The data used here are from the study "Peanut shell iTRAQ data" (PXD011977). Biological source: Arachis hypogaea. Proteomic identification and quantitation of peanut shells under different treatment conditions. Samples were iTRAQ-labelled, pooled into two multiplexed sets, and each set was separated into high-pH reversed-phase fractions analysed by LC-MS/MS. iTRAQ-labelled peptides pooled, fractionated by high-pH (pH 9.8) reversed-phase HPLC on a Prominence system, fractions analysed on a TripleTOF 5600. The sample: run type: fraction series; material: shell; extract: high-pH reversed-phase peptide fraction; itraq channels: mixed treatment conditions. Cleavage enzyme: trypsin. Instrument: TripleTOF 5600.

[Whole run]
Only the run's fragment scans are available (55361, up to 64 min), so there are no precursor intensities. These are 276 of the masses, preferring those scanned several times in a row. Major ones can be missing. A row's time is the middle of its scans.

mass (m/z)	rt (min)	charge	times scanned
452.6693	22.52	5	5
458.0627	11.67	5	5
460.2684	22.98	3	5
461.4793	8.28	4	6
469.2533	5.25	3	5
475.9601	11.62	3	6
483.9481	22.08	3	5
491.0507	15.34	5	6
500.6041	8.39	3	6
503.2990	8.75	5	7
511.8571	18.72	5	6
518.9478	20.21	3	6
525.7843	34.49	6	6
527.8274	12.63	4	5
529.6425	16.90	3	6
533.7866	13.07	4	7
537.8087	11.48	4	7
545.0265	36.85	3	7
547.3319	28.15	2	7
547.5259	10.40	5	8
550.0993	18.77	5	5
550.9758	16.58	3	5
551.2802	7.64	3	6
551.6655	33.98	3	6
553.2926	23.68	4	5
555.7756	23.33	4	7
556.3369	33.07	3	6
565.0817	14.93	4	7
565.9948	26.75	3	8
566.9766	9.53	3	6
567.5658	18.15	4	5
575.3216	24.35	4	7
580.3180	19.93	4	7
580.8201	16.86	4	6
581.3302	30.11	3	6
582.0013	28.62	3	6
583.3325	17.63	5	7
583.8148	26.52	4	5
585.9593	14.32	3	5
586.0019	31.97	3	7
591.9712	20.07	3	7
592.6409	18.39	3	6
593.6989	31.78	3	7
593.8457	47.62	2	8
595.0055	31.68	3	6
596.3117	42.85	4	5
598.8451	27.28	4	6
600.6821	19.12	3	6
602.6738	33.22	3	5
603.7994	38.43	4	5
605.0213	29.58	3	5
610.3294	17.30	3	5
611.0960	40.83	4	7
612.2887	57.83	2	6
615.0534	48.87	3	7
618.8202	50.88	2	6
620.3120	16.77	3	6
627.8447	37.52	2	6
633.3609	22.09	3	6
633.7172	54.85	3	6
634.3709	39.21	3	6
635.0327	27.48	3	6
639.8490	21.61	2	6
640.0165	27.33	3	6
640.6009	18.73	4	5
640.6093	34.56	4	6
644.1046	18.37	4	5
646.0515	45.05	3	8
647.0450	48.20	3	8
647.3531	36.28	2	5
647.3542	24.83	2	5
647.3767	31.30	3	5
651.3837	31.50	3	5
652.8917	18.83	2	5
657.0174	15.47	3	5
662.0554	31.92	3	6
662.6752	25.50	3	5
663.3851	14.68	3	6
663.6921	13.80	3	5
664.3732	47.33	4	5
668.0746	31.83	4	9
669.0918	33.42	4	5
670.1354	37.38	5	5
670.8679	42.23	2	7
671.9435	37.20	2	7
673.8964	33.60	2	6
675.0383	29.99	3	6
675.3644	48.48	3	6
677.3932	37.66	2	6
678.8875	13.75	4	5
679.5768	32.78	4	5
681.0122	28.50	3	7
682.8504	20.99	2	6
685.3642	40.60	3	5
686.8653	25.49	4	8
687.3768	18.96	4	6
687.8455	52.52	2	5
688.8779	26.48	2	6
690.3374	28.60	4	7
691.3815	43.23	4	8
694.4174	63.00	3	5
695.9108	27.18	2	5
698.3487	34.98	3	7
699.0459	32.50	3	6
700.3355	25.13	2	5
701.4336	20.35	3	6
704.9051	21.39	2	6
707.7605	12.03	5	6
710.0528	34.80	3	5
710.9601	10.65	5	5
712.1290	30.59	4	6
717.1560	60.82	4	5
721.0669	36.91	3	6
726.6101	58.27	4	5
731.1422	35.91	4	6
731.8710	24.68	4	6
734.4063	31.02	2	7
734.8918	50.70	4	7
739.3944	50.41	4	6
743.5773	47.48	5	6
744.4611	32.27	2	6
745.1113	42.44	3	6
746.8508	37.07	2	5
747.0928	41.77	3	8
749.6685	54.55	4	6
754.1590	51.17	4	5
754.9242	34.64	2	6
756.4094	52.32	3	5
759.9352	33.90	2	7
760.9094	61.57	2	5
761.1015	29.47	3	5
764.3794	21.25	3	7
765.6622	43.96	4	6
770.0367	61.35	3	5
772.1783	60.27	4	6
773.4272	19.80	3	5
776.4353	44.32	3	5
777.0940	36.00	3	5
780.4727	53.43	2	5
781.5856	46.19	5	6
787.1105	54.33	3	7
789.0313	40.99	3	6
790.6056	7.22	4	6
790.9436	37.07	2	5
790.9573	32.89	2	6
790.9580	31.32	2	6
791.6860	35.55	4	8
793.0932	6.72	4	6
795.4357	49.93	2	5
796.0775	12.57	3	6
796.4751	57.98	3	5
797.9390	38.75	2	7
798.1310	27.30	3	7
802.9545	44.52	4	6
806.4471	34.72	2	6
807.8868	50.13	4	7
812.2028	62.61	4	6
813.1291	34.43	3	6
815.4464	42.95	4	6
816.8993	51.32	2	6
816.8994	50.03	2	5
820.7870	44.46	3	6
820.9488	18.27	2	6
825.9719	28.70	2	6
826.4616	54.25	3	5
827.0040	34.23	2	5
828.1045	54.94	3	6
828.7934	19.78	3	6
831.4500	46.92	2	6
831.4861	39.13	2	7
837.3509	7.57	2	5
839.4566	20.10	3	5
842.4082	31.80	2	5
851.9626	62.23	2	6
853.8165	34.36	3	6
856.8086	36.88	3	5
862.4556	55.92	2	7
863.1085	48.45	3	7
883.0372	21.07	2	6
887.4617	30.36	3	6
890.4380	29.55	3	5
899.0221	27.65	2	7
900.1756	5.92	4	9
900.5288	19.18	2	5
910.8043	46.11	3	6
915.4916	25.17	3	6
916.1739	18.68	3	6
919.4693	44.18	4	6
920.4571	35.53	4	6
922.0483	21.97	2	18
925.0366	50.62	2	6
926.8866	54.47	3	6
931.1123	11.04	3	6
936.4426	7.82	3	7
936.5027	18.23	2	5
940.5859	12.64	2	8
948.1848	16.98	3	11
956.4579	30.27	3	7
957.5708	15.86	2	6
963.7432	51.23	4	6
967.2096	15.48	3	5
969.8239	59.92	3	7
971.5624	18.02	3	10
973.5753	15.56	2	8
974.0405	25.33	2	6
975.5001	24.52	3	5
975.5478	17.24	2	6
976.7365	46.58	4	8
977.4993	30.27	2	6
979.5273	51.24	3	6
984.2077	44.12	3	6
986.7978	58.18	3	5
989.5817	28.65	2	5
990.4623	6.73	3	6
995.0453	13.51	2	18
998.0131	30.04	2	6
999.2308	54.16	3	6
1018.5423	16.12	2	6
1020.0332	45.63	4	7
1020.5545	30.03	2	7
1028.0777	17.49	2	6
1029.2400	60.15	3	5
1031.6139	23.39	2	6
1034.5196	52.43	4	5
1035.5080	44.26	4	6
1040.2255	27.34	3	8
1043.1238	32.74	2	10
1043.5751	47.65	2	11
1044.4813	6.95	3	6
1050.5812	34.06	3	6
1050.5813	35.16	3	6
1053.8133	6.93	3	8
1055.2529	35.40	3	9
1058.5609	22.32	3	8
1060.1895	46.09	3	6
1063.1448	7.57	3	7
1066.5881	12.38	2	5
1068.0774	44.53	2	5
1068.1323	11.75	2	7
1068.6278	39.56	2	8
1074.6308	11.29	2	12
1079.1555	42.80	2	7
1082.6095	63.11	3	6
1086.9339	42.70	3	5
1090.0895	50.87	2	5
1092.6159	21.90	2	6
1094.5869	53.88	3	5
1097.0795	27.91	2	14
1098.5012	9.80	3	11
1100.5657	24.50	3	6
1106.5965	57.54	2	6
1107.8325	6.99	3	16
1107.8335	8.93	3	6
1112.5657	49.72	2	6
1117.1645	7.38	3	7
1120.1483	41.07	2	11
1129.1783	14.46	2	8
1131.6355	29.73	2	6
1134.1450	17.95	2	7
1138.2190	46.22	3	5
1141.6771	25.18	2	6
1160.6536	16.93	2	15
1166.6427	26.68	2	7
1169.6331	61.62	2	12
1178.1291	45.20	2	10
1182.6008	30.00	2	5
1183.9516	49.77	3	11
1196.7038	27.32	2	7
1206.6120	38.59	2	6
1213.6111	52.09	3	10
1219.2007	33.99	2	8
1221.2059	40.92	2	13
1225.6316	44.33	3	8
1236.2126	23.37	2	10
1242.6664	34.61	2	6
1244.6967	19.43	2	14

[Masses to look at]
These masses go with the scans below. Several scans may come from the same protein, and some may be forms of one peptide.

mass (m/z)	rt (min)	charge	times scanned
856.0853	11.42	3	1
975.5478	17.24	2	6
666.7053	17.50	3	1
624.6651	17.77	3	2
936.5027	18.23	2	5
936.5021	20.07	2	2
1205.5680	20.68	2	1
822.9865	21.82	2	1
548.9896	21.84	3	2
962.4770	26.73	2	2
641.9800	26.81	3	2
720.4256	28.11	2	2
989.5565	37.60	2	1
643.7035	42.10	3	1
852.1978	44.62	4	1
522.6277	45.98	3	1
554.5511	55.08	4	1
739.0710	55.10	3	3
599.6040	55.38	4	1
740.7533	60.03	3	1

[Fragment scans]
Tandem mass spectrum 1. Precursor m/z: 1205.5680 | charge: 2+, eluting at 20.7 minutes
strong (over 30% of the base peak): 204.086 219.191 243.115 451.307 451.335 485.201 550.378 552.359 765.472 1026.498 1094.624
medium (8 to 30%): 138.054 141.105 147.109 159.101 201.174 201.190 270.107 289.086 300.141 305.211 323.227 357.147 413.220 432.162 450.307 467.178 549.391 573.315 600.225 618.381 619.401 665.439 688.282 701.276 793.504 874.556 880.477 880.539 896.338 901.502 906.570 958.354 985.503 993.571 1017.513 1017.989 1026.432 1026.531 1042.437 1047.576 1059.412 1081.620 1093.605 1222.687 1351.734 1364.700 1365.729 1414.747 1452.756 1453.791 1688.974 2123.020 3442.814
Peak annotations: 451.307 [y(1)], 550.378 [y(2)], 765.472 [y(4)], 993.571 [y(6)], 1094.624 [y(7)], 1222.687 [y(8)], 1351.734 [y(9)], 1452.756 [y(10)], 289.086 [b(2)], 958.354 [b(9)], 1059.412 [b(10)], 1017.513 [y(16)-NH3++], 305.211 [cleaved tag]
Interpretation: (+42.01)-MDAPNGSQDTEQTLDSQVK(+304.21) 0.90

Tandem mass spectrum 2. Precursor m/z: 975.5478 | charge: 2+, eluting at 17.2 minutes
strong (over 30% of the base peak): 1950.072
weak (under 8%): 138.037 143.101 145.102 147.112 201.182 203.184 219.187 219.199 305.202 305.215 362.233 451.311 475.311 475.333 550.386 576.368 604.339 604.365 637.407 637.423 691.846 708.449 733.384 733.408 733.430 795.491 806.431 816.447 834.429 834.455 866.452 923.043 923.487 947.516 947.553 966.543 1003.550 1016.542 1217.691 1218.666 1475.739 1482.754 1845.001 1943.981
Peak annotations: 451.311 [y(1)], 1217.691 [y(9)], 1475.739 [y(11)], 475.311 [b(2)], 604.365 [b(3)], 733.408 [b(4)], 1482.754 [b(12)-NH3], 576.368 [a(3)], 966.543 [precursor-H2O++], 1950.072 [precursor]
Interpretation: (+304.21)-VAEEAANNLPEGK(+304.21) 0.90

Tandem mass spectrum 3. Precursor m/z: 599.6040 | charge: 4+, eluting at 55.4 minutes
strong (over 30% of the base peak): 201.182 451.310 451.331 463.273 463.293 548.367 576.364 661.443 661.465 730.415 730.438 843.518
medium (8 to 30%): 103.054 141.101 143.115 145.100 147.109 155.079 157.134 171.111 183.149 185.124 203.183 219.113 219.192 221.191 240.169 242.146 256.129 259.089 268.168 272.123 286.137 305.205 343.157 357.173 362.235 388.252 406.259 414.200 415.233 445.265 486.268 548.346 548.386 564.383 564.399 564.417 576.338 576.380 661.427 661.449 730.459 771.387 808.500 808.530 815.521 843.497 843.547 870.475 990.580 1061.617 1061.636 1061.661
Peak annotations: 451.310 [y(1)], 564.399 [y(2)], 661.449 [y(3)], 808.530 [y(4)], 406.259 [b(1)], 463.273 [b(2)], 576.364 [b(3)], 730.438 [b(5)], 843.518 [b(6)], 990.580 [b(7)], 1061.636 [b(8)], 445.265 [b(2)-H2O], 548.367 [a(3)], 815.521 [a(6)], 272.123 [int(GDV)], 286.137 [int(IGD)], 343.157 [int(GDVA)], 357.173 [int(AIGD)], 415.233 [int(PGIF)], 486.268 [int(PGIFA)]
Interpretation: (+304.21)-TGIPGIFAIGDVAAFPLK(+304.21) 0.99

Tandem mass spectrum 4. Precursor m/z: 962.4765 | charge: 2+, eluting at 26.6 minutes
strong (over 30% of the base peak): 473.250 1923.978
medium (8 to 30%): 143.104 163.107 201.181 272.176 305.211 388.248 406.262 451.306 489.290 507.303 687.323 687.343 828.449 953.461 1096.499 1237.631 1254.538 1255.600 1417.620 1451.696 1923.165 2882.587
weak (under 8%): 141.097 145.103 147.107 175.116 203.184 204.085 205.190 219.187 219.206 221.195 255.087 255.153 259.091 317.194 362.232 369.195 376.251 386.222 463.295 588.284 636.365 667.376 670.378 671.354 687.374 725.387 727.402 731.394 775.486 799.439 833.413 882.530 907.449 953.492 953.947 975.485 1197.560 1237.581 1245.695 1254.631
Peak annotations: 175.116 [y(1)], 272.176 [y(2)], 473.250 [y(4)], 588.284 [y(5)], 687.343 [y(6)], 1096.499 [y(9)], 1197.560 [y(10)], 1417.620 [y(12)], 406.262 [b(1)], 507.303 [b(2)], 670.378 [b(3)], 727.402 [b(4)], 828.449 [b(5)], 1237.581 [b(8)], 1451.696 [b(10)], 369.195 [y(3)-NH3], 489.290 [b(2)-H2O], 953.461 [precursor-H2O++], 953.947 [precursor-NH3++], 305.211 [cleaved tag]
Interpretation: (+304.21)-TTYGTFFDVDSNPR 0.99

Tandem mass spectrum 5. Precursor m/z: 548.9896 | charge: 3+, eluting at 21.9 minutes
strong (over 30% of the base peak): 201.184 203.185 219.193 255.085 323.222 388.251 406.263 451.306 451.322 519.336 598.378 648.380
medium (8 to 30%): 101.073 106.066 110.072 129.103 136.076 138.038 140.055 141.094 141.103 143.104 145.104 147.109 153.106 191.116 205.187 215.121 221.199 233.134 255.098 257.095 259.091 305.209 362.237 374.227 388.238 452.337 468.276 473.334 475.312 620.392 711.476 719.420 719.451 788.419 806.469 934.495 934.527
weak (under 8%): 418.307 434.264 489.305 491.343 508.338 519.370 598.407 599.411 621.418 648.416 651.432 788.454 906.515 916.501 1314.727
Peak annotations: 451.322 [y(1)], 598.378 [y(2)], 711.476 [y(3)], 406.263 [b(1)], 519.336 [b(2)], 648.380 [b(3)], 719.420 [b(4)], 806.469 [b(5)], 934.527 [b(6)], 788.454 [b(5)-H2O], 916.501 [b(6)-H2O], 491.343 [a(2)], 620.392 [a(3)], 101.073 [imm(Q)]
Interpretation: (+304.21)-TLEASQIFK(+304.21) 0.99

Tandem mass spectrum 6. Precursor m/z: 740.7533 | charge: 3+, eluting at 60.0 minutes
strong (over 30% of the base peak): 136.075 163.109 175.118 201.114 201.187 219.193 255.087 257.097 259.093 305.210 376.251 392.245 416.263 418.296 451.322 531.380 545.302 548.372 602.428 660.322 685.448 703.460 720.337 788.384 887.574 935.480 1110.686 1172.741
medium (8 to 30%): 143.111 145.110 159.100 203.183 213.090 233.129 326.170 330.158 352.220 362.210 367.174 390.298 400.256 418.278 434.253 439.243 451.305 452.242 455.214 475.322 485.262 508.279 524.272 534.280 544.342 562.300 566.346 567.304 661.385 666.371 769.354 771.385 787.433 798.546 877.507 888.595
Peak annotations: 175.118 [y(1)], 416.263 [y(4)], 545.302 [y(5)], 660.322 [y(6)], 788.384 [y(7)], 418.296 [b(1)], 531.380 [b(2)], 602.428 [b(3)], 703.460 [b(4)], 887.574 [b(6)], 1172.741 [b(9)], 685.448 [b(4)-H2O], 798.546 [b(5)-H2O], 390.298 [a(1)], 305.210 [cleaved tag]
Interpretation: (+304.21)-LLATLALGDLFQN(+0.98)EGLAR 0.98

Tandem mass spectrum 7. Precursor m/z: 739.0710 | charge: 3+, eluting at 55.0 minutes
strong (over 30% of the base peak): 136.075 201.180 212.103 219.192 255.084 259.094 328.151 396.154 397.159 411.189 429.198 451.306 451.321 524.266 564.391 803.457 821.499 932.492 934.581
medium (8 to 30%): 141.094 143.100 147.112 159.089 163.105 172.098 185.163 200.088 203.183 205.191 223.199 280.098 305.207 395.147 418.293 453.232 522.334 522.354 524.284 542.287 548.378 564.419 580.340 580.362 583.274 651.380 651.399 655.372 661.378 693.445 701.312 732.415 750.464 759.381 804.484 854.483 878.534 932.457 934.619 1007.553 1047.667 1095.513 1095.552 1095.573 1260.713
Peak annotations: 451.321 [y(1)], 580.362 [y(2)], 651.399 [y(3)], 878.534 [y(5)], 1007.553 [y(6)], 418.293 [b(1)], 661.378 [b(3)], 732.415 [b(4)], 803.457 [b(5)], 932.492 [b(6)], 1095.552 [b(7)], 136.075 [imm(Y)]
Interpretation: (+304.21)-LQDAAEYIENLAEK(+304.21) 0.99

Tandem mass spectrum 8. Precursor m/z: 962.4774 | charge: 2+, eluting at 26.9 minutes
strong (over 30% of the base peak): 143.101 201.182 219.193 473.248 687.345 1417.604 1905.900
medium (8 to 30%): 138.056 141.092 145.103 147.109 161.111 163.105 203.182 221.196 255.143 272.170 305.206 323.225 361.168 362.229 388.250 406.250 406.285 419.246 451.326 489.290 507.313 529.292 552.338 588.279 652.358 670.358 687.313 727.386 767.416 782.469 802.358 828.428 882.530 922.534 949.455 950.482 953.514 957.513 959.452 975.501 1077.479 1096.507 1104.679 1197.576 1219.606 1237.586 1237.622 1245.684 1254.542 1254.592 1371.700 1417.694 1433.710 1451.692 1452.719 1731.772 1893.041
Same precursor as scan 4 and at about the same time. Recurring here: scan 4's b(4), b(10), y(2), y(4), y(5), y(6), y(9) and y(10).
Peak annotations: 272.170 [y(2)], 473.248 [y(4)], 588.279 [y(5)], 687.345 [y(6)], 802.358 [y(7)], 949.455 [y(8)], 1096.507 [y(9)], 1197.576 [y(10)], 1254.592 [y(11)], 507.313 [b(2)], 670.358 [b(3)], 727.386 [b(4)], 828.428 [b(5)], 975.501 [b(6)], 1237.622 [b(8)], 1451.692 [b(10)], 255.143 [y(2)-NH3], 489.290 [b(2)-H2O], 652.358 [b(3)-H2O], 957.513 [b(6)-H2O], 1219.606 [b(8)-H2O], 1433.710 [b(10)-H2O]
Interpretation: (+304.21)-TTYGTFFDVDSNPR 0.99

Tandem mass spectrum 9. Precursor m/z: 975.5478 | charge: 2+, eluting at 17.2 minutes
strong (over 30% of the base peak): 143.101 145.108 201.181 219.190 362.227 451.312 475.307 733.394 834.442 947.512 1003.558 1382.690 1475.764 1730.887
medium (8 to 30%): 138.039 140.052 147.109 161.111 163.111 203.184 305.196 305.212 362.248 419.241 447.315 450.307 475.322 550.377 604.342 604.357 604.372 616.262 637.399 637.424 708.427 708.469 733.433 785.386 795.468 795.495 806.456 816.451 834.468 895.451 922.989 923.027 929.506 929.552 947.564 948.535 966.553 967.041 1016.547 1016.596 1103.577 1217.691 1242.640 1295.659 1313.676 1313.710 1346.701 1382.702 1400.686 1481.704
The same precursor as scan 2 and at about the same time. The peaks in common include that scan's b(2), b(3), b(4), y(1), y(9) and y(11).
Peak annotations: 451.312 [y(1)], 1217.691 [y(9)], 1346.701 [y(10)], 1475.764 [y(11)], 475.322 [b(2)], 604.357 [b(3)], 733.394 [b(4)], 1103.577 [b(8)], 1313.710 [b(10)], 447.315 [a(2)], 966.553 [precursor-H2O++], 967.041 [precursor-NH3++], 305.212 [cleaved tag]
Interpretation: (+304.21)-VAEEAANNLPEGK(+304.21) 0.95

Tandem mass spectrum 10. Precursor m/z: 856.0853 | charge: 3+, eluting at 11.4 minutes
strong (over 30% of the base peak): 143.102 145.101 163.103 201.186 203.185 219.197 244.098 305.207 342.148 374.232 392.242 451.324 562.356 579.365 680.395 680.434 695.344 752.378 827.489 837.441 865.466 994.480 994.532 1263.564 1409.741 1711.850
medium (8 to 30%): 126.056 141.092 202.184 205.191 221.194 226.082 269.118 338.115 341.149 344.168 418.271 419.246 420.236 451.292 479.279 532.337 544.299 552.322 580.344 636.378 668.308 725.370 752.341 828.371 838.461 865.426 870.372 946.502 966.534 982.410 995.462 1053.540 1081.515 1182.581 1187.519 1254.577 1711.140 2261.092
Peak annotations: 451.324 [y(1)], 579.365 [y(2)], 680.434 [y(3)], 827.489 [y(4)], 392.242 [b(1)], 479.279 [b(2)], 695.344 [b(4)], 752.378 [b(5)], 865.466 [b(6)], 994.480 [b(7)], 1081.515 [b(8)], 562.356 [y(2)-NH3], 1053.540 [y(6)-NH3], 1182.581 [y(7)-NH3], 552.322 [a(3)]
Interpretation: (+304.21)-SSTN(+0.98)GIESN(+0.98)GNENEFTQK(+304.21) 0.60; alternatively (+304.21)-SSTN(+0.98)GIESNGN(+0.98)ENEFTQK(+304.21) 0.20; alternatively (+304.21)-SSTN(+0.98)GIESNGNENEFTQK(+304.21) picked at isotope +1 0.10; alternatively (+304.21)-SSTN(+0.98)GIESNGNEN(+0.98)EFTQK(+304.21) 0.05

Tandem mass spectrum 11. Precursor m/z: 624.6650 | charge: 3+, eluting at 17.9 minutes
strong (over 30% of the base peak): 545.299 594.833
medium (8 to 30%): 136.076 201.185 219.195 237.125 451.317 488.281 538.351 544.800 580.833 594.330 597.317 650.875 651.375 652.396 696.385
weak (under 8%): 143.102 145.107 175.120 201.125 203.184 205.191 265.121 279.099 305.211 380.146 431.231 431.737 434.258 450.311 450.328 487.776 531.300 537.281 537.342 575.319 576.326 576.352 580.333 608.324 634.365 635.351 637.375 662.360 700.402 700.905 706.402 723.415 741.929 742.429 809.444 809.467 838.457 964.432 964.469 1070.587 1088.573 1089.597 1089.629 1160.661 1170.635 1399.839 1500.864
Peak annotations: 175.120 [y(1)], 537.281 [y(5)], 608.324 [y(6)], 964.469 [y(11)], 434.258 [b(1)], 597.317 [b(2)], 696.385 [b(3)], 809.467 [b(4)], 136.076 [imm(Y)]
Interpretation: (+304.21)-EYVIVGGGNAAGYAAR 0.90

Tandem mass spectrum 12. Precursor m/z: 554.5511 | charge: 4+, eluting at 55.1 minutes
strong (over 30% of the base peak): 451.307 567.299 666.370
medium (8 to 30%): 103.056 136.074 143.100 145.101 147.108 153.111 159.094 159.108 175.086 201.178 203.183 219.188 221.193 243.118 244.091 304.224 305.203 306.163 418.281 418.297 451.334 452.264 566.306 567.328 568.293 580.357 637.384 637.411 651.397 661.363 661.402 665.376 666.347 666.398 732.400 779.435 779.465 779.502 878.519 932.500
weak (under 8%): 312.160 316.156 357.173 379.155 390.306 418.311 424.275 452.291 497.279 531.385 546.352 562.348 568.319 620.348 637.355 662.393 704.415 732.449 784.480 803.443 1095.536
Same neutral mass as scan 7, in a different charge state and at about the same time. The peaks in common include scan 7's b(1), b(5), b(6), b(7), y(2), y(3) and y(5).
Peak annotations: 451.307 [y(1)], 580.357 [y(2)], 651.397 [y(3)], 878.519 [y(5)], 418.297 [b(1)], 546.352 [b(2)], 803.443 [b(5)], 932.500 [b(6)], 1095.536 [b(7)], 562.348 [y(2)-H2O], 390.306 [a(1)], 136.074 [imm(Y)]
Interpretation: (+304.21)-LQDAAEYIENLAEK(+304.21) 0.90

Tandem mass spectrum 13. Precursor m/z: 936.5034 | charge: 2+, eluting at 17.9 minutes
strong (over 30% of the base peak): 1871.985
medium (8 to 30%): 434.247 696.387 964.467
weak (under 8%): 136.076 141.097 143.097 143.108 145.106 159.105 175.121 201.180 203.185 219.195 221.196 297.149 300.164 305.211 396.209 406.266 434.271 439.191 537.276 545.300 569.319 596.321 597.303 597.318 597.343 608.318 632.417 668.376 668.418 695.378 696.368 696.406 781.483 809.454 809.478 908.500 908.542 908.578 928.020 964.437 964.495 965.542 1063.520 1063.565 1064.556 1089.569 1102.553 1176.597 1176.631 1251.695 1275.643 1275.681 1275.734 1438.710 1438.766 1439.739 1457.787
Same neutral mass as scan 11, at another charge and at about the same time. Recurring here: scan 11's b(1), b(2), b(3), b(4), y(1), y(5), y(6) and y(11).
Peak annotations: 175.121 [y(1)], 537.276 [y(5)], 608.318 [y(6)], 964.467 [y(11)], 1063.520 [y(12)], 1176.597 [y(13)], 1275.681 [y(14)], 1438.766 [y(15)], 434.247 [b(1)], 597.318 [b(2)], 696.387 [b(3)], 809.478 [b(4)], 908.542 [b(5)], 300.164 [y(3)-NH3], 1176.631 [b(9)-NH3], 406.266 [a(1)], 569.319 [a(2)], 1871.985 [precursor], 136.076 [imm(Y)], 305.211 [cleaved tag]
Interpretation: (+304.21)-EYVIVGGGNAAGYAAR 0.99

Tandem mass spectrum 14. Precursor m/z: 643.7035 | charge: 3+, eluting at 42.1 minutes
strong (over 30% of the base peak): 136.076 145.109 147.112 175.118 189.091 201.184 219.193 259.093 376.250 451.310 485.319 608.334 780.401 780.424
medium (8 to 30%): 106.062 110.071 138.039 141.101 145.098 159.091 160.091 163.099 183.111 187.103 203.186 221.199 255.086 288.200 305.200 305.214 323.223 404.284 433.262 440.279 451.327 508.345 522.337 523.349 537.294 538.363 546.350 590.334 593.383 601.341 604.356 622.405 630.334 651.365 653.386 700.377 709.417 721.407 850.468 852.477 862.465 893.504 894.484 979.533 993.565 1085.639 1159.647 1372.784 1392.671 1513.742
Peak annotations: nothing assigned
Interpretation: no peptide assigned

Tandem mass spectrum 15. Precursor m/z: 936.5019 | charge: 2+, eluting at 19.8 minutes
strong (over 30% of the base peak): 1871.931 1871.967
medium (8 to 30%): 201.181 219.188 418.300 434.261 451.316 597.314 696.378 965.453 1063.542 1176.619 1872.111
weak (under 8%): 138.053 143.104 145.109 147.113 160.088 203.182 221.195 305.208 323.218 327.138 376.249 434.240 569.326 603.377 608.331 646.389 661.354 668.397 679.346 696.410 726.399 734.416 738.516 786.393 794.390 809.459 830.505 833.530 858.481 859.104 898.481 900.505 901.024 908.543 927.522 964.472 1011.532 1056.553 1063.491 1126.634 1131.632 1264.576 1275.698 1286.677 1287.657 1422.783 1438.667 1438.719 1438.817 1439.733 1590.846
The same precursor as scan 13, but 2 min later. Recurring here: that scan's b(2), b(3), b(5), y(11), y(12), y(13) and y(14).
Peak annotations: 679.346 [y(7)], 964.472 [y(11)], 1063.542 [y(12)], 1176.619 [y(13)], 1275.698 [y(14)], 1438.719 [y(15)], 434.261 [b(1)], 597.314 [b(2)], 696.378 [b(3)], 809.459 [b(4)], 908.543 [b(5)], 569.326 [a(2)], 668.397 [a(3)]
Interpretation: (+304.21)-EYVIVGGGNAAGYAAR 0.90

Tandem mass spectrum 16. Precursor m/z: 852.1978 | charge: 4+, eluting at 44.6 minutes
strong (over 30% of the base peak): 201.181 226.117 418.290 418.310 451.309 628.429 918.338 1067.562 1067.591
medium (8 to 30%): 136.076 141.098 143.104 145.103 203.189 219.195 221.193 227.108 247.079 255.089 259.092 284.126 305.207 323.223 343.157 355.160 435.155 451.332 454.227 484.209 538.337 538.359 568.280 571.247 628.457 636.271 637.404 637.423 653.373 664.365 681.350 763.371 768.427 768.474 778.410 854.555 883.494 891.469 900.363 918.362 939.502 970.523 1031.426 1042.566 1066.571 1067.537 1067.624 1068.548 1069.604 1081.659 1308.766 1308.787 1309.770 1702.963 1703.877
Peak annotations: 538.359 [y(2)], 637.423 [y(3)], 768.474 [y(4)], 883.494 [y(5)], 970.523 [y(6)], 1067.562 [y(7)], 418.290 [b(1)], 628.429 [b(3)], 1081.659 [b(7)], 1308.787 [b(9)], 284.126 [int(PEG)], 355.160 [int(PEGA)], 435.155 [int(STMD)], 484.209 [int(PEGAE)], 664.365 [int(PLPQVE)]
Interpretation: (+304.21)-LPLPQVENLPEGAESTMDIPSN(+0.98)MVSK(+304.21) 0.90

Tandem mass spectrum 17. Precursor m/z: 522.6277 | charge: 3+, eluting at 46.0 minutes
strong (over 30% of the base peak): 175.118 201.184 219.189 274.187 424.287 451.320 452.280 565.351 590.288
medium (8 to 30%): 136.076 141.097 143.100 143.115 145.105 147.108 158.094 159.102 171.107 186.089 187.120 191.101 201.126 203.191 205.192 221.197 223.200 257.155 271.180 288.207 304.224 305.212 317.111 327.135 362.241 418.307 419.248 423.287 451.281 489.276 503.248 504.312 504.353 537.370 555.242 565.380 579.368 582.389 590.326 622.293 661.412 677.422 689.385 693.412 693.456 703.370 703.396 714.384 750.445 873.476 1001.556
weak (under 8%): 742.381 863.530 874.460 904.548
Peak annotations: 175.118 [y(1)], 274.187 [y(2)], 503.248 [y(4)], 590.288 [y(5)], 703.370 [y(6)], 873.476 [y(8)], 452.280 [b(1)], 693.412 [b(3)], 750.445 [b(4)], 863.530 [b(5)], 158.094 [y(1)-NH3], 424.287 [a(1)], 537.370 [a(2)], 317.111 [int(SND)], 305.212 [cleaved tag]
Interpretation: (+304.21)-FLQGLLSNDVR 0.99

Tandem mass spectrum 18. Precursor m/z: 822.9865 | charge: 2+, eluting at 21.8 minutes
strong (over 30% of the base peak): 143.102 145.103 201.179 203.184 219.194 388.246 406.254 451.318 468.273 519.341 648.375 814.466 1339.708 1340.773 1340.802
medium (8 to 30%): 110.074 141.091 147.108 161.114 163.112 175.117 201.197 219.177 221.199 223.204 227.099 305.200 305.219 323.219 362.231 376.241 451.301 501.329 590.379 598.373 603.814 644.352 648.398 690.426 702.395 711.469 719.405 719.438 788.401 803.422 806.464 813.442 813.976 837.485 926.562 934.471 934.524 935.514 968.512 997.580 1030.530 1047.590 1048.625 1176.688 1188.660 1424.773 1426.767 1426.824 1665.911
Same neutral mass as scan 5, at another charge and at about the same time. Recurring here: scan 5's b(1), b(2), b(5), b(6), y(1) and y(3).
Peak annotations: 451.318 [y(1)], 711.469 [y(3)], 926.562 [y(5)], 997.580 [y(6)], 406.254 [b(1)], 519.341 [b(2)], 648.398 [b(3)], 719.438 [b(4)], 806.464 [b(5)], 934.524 [b(6)], 1047.590 [b(7)], 501.329 [b(2)-H2O], 813.976 [precursor-H2O++], 814.466 [precursor-NH3++]
Interpretation: (+304.21)-TLEASQIFK(+304.21) 0.99

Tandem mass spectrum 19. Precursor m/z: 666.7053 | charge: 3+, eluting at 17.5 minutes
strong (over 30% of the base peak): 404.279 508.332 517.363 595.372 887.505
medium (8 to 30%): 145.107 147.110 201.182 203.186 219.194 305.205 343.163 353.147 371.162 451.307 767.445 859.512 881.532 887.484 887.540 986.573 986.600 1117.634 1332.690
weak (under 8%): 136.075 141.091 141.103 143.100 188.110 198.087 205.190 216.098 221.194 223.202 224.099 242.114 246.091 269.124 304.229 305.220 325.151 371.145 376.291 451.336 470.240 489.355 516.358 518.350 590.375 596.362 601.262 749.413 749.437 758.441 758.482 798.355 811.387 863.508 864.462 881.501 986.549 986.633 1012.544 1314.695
Peak annotations: 508.332 [y(2)], 595.372 [y(3)], 767.445 [y(5)], 881.501 [y(6)], 1012.544 [y(7)], 404.279 [b(1)], 517.363 [b(2)], 758.482 [b(5)], 887.505 [b(6)], 986.573 [b(7)], 1117.634 [b(8)], 1332.690 [b(10)], 749.437 [y(5)-H2O], 864.462 [y(6)-NH3], 1314.695 [b(10)-H2O], 376.291 [a(1)], 859.512 [a(6)], 198.087 [int(NT-H2O)], 216.098 [int(NT)], 242.114 [int(PGS)], 246.091 [int(MN)], 601.262 [int(PGSEVM)]
Interpretation: (+304.21)-VIPGSEVMNTASGK(+304.21) 0.99

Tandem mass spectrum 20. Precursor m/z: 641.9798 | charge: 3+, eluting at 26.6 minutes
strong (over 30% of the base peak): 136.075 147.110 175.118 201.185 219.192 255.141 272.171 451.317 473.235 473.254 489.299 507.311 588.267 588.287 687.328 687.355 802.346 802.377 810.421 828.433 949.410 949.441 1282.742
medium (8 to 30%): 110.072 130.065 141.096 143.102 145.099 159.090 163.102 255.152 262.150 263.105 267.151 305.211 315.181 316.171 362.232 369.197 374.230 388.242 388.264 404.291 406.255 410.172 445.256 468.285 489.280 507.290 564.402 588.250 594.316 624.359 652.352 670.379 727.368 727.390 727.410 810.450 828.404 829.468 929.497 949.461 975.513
Same neutral mass as scan 4, in a different charge state and at about the same time. The peaks in common include that scan's b(2), b(3), b(4), b(5), y(1), y(2), y(4) and y(6).
Peak annotations: 175.118 [y(1)], 272.171 [y(2)], 473.254 [y(4)], 588.267 [y(5)], 687.355 [y(6)], 802.377 [y(7)], 949.441 [y(8)], 406.255 [b(1)], 507.311 [b(2)], 670.379 [b(3)], 727.390 [b(4)], 828.433 [b(5)], 975.513 [b(6)], 255.141 [y(2)-NH3], 489.299 [b(2)-H2O], 652.352 [b(3)-H2O], 810.421 [b(5)-H2O], 410.172 [int(FFD)], 136.075 [imm(Y)], 305.211 [cleaved tag]
Interpretation: (+304.21)-TTYGTFFDVDSNPR 0.99

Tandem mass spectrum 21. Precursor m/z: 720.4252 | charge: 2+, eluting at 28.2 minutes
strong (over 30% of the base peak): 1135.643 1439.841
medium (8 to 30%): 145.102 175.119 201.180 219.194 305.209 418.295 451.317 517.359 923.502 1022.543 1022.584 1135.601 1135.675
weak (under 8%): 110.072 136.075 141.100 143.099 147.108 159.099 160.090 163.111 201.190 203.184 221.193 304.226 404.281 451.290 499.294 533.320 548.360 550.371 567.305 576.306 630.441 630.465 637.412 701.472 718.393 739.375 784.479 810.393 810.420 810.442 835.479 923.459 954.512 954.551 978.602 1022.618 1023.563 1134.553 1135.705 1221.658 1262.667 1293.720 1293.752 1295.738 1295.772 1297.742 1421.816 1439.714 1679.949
Peak annotations: 175.119 [y(1)], 576.306 [y(5)], 739.375 [y(6)], 810.420 [y(7)], 923.502 [y(8)], 1022.543 [y(9)], 418.295 [b(1)], 517.359 [b(2)], 630.441 [b(3)], 978.602 [b(6)], 1439.841 [precursor], 136.075 [imm(Y)], 305.209 [cleaved tag]
Interpretation: (+304.21)-LVLAYNTVSR 0.99

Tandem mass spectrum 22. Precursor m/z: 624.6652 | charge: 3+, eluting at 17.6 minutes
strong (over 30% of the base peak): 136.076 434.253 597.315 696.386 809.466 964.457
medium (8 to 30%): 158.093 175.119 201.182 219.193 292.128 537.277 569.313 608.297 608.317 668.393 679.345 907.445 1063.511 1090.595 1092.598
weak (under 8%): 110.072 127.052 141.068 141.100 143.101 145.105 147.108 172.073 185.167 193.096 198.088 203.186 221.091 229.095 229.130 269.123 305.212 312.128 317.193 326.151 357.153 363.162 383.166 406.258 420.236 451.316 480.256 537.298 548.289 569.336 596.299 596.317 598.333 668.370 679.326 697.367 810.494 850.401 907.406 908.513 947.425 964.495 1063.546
The same precursor as scan 11 and at about the same time. The peaks in common include that scan's b(1), b(2), b(3), b(4), y(1), y(5), y(6) and y(11).
Peak annotations: 175.119 [y(1)], 317.193 [y(3)], 480.256 [y(4)], 537.277 [y(5)], 608.317 [y(6)], 679.345 [y(7)], 850.401 [y(9)], 907.445 [y(10)], 964.457 [y(11)], 1063.511 [y(12)], 434.253 [b(1)], 597.315 [b(2)], 696.386 [b(3)], 809.466 [b(4)], 158.093 [y(1)-NH3], 229.130 [y(2)-NH3], 947.425 [y(11)-NH3], 406.258 [a(1)], 569.313 [a(2)], 668.393 [a(3)], 172.073 [int(GN)], 193.096 [int(GY-CO)], 221.091 [int(GY)], 292.128 [int(AGY)], 136.076 [imm(Y)], 305.212 [cleaved tag]
Interpretation: (+304.21)-EYVIVGGGNAAGYAAR 0.99

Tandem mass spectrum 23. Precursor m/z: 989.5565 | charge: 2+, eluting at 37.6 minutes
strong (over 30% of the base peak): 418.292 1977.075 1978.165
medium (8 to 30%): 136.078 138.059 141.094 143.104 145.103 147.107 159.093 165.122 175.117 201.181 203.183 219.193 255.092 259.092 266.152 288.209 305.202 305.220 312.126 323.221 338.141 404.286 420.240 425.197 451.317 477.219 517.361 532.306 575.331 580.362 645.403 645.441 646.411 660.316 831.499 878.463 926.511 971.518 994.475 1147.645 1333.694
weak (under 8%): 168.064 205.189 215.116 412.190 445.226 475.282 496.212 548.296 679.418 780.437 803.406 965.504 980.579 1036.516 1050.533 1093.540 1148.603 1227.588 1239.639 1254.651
Peak annotations: 451.317 [y(1)], 580.362 [y(2)], 679.418 [y(3)], 1147.645 [y(7)], 418.292 [b(1)], 517.361 [b(2)], 831.499 [b(4)], 980.579 [precursor-H2O++], 159.093 [imm(W)]
Interpretation: (+304.21)-LVQWPIEEVEK(+304.21) 0.99

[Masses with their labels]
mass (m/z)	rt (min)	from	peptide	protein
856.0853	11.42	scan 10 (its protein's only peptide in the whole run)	(+304.21)-SSTN(+0.98)GIESN(+0.98)GNENEFTQK(+304.21) (modification uncertain)	Synaptotagmin (A0A445EMS9) (rests on one peptide)
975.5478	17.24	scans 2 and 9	(+304.21)-VAEEAANNLPEGK(+304.21)	Uncharacterized protein (A0A444Y998)
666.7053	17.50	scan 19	(+304.21)-VIPGSEVMNTASGK(+304.21)	CAF17 C-terminal domain-containing protein (A0A444Z8X5)
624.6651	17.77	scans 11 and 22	(+304.21)-EYVIVGGGNAAGYAAR	monodehydroascorbate reductase (NADH) (A0A444ZZ66)
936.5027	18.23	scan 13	(+304.21)-EYVIVGGGNAAGYAAR	monodehydroascorbate reductase (NADH) (A0A444ZZ66)
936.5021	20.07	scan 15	(+304.21)-EYVIVGGGNAAGYAAR	monodehydroascorbate reductase (NADH) (A0A444ZZ66)
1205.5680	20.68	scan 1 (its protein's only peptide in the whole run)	(+42.01)-MDAPNGSQDTEQTLDSQVK(+304.21)	DNA/pantothenate metabolism flavoprotein C-terminal domain-containing protein (A0A445A2K1) (rests on one peptide)
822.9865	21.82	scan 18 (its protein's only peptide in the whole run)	(+304.21)-TLEASQIFK(+304.21)	Histone-binding protein RBBP4-like N-terminal domain-containing protein (A0A445DM15) (rests on one peptide)
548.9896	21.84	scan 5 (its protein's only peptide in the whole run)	(+304.21)-TLEASQIFK(+304.21)	Histone-binding protein RBBP4-like N-terminal domain-containing protein (A0A445DM15) (rests on one peptide)
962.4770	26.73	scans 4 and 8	(+304.21)-TTYGTFFDVDSNPR	Uncharacterized protein (A0A445C8N2)
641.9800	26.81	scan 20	(+304.21)-TTYGTFFDVDSNPR	Uncharacterized protein (A0A445C8N2)
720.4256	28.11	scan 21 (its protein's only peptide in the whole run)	(+304.21)-LVLAYNTVSR	Sialidase domain-containing protein (A0A445AV55) (rests on one peptide)
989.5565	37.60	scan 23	(+304.21)-LVQWPIEEVEK(+304.21)	Uncharacterized protein (A0A445C8N2)
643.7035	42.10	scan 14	not assigned	-
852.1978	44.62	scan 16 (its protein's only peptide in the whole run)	(+304.21)-LPLPQVENLPEGAESTMDIPSN(+0.98)MVSK(+304.21)	Glycosyltransferase (A0A444WZ78) (rests on one peptide)
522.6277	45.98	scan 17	(+304.21)-FLQGLLSNDVR	CAF17 C-terminal domain-containing protein (A0A444Z8X5)
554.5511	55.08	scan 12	(+304.21)-LQDAAEYIENLAEK(+304.21)	Uncharacterized protein (A0A444Y998)
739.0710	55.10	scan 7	(+304.21)-LQDAAEYIENLAEK(+304.21)	Uncharacterized protein (A0A444Y998)
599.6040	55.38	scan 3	(+304.21)-TGIPGIFAIGDVAAFPLK(+304.21)	monodehydroascorbate reductase (NADH) (A0A444ZZ66)
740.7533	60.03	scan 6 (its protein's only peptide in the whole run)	(+304.21)-LLATLALGDLFQN(+0.98)EGLAR	C2 domain-containing protein (A0A444ZXD0) (rests on one peptide)

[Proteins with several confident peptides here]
- Scans 2, 7, 9 and 12: 2 peptides of Uncharacterized protein (Ahy_B07g086242, A0A444Y998). These scans cover residues 160-186 of its 231 residues.
- Scans 3, 11, 13, 15 and 22: 2 peptides of monodehydroascorbate reductase (NADH) (Ahy_B03g064228, A0A444ZZ66). These scans cover residues 62-77 and 341-358 of its 497 residues.
- Scans 4, 8, 20 and 23: 2 peptides of Uncharacterized protein (Ahy_A07g033223, A0A445C8N2). These scans cover residues 368-378 and 494-507 of its 583 residues.
- Scans 17 and 19: 2 peptides of CAF17 C-terminal domain-containing protein (Ahy_B05g079077, A0A444Z8X5). These scans cover residues 60-70 and 334-347 of its 408 residues.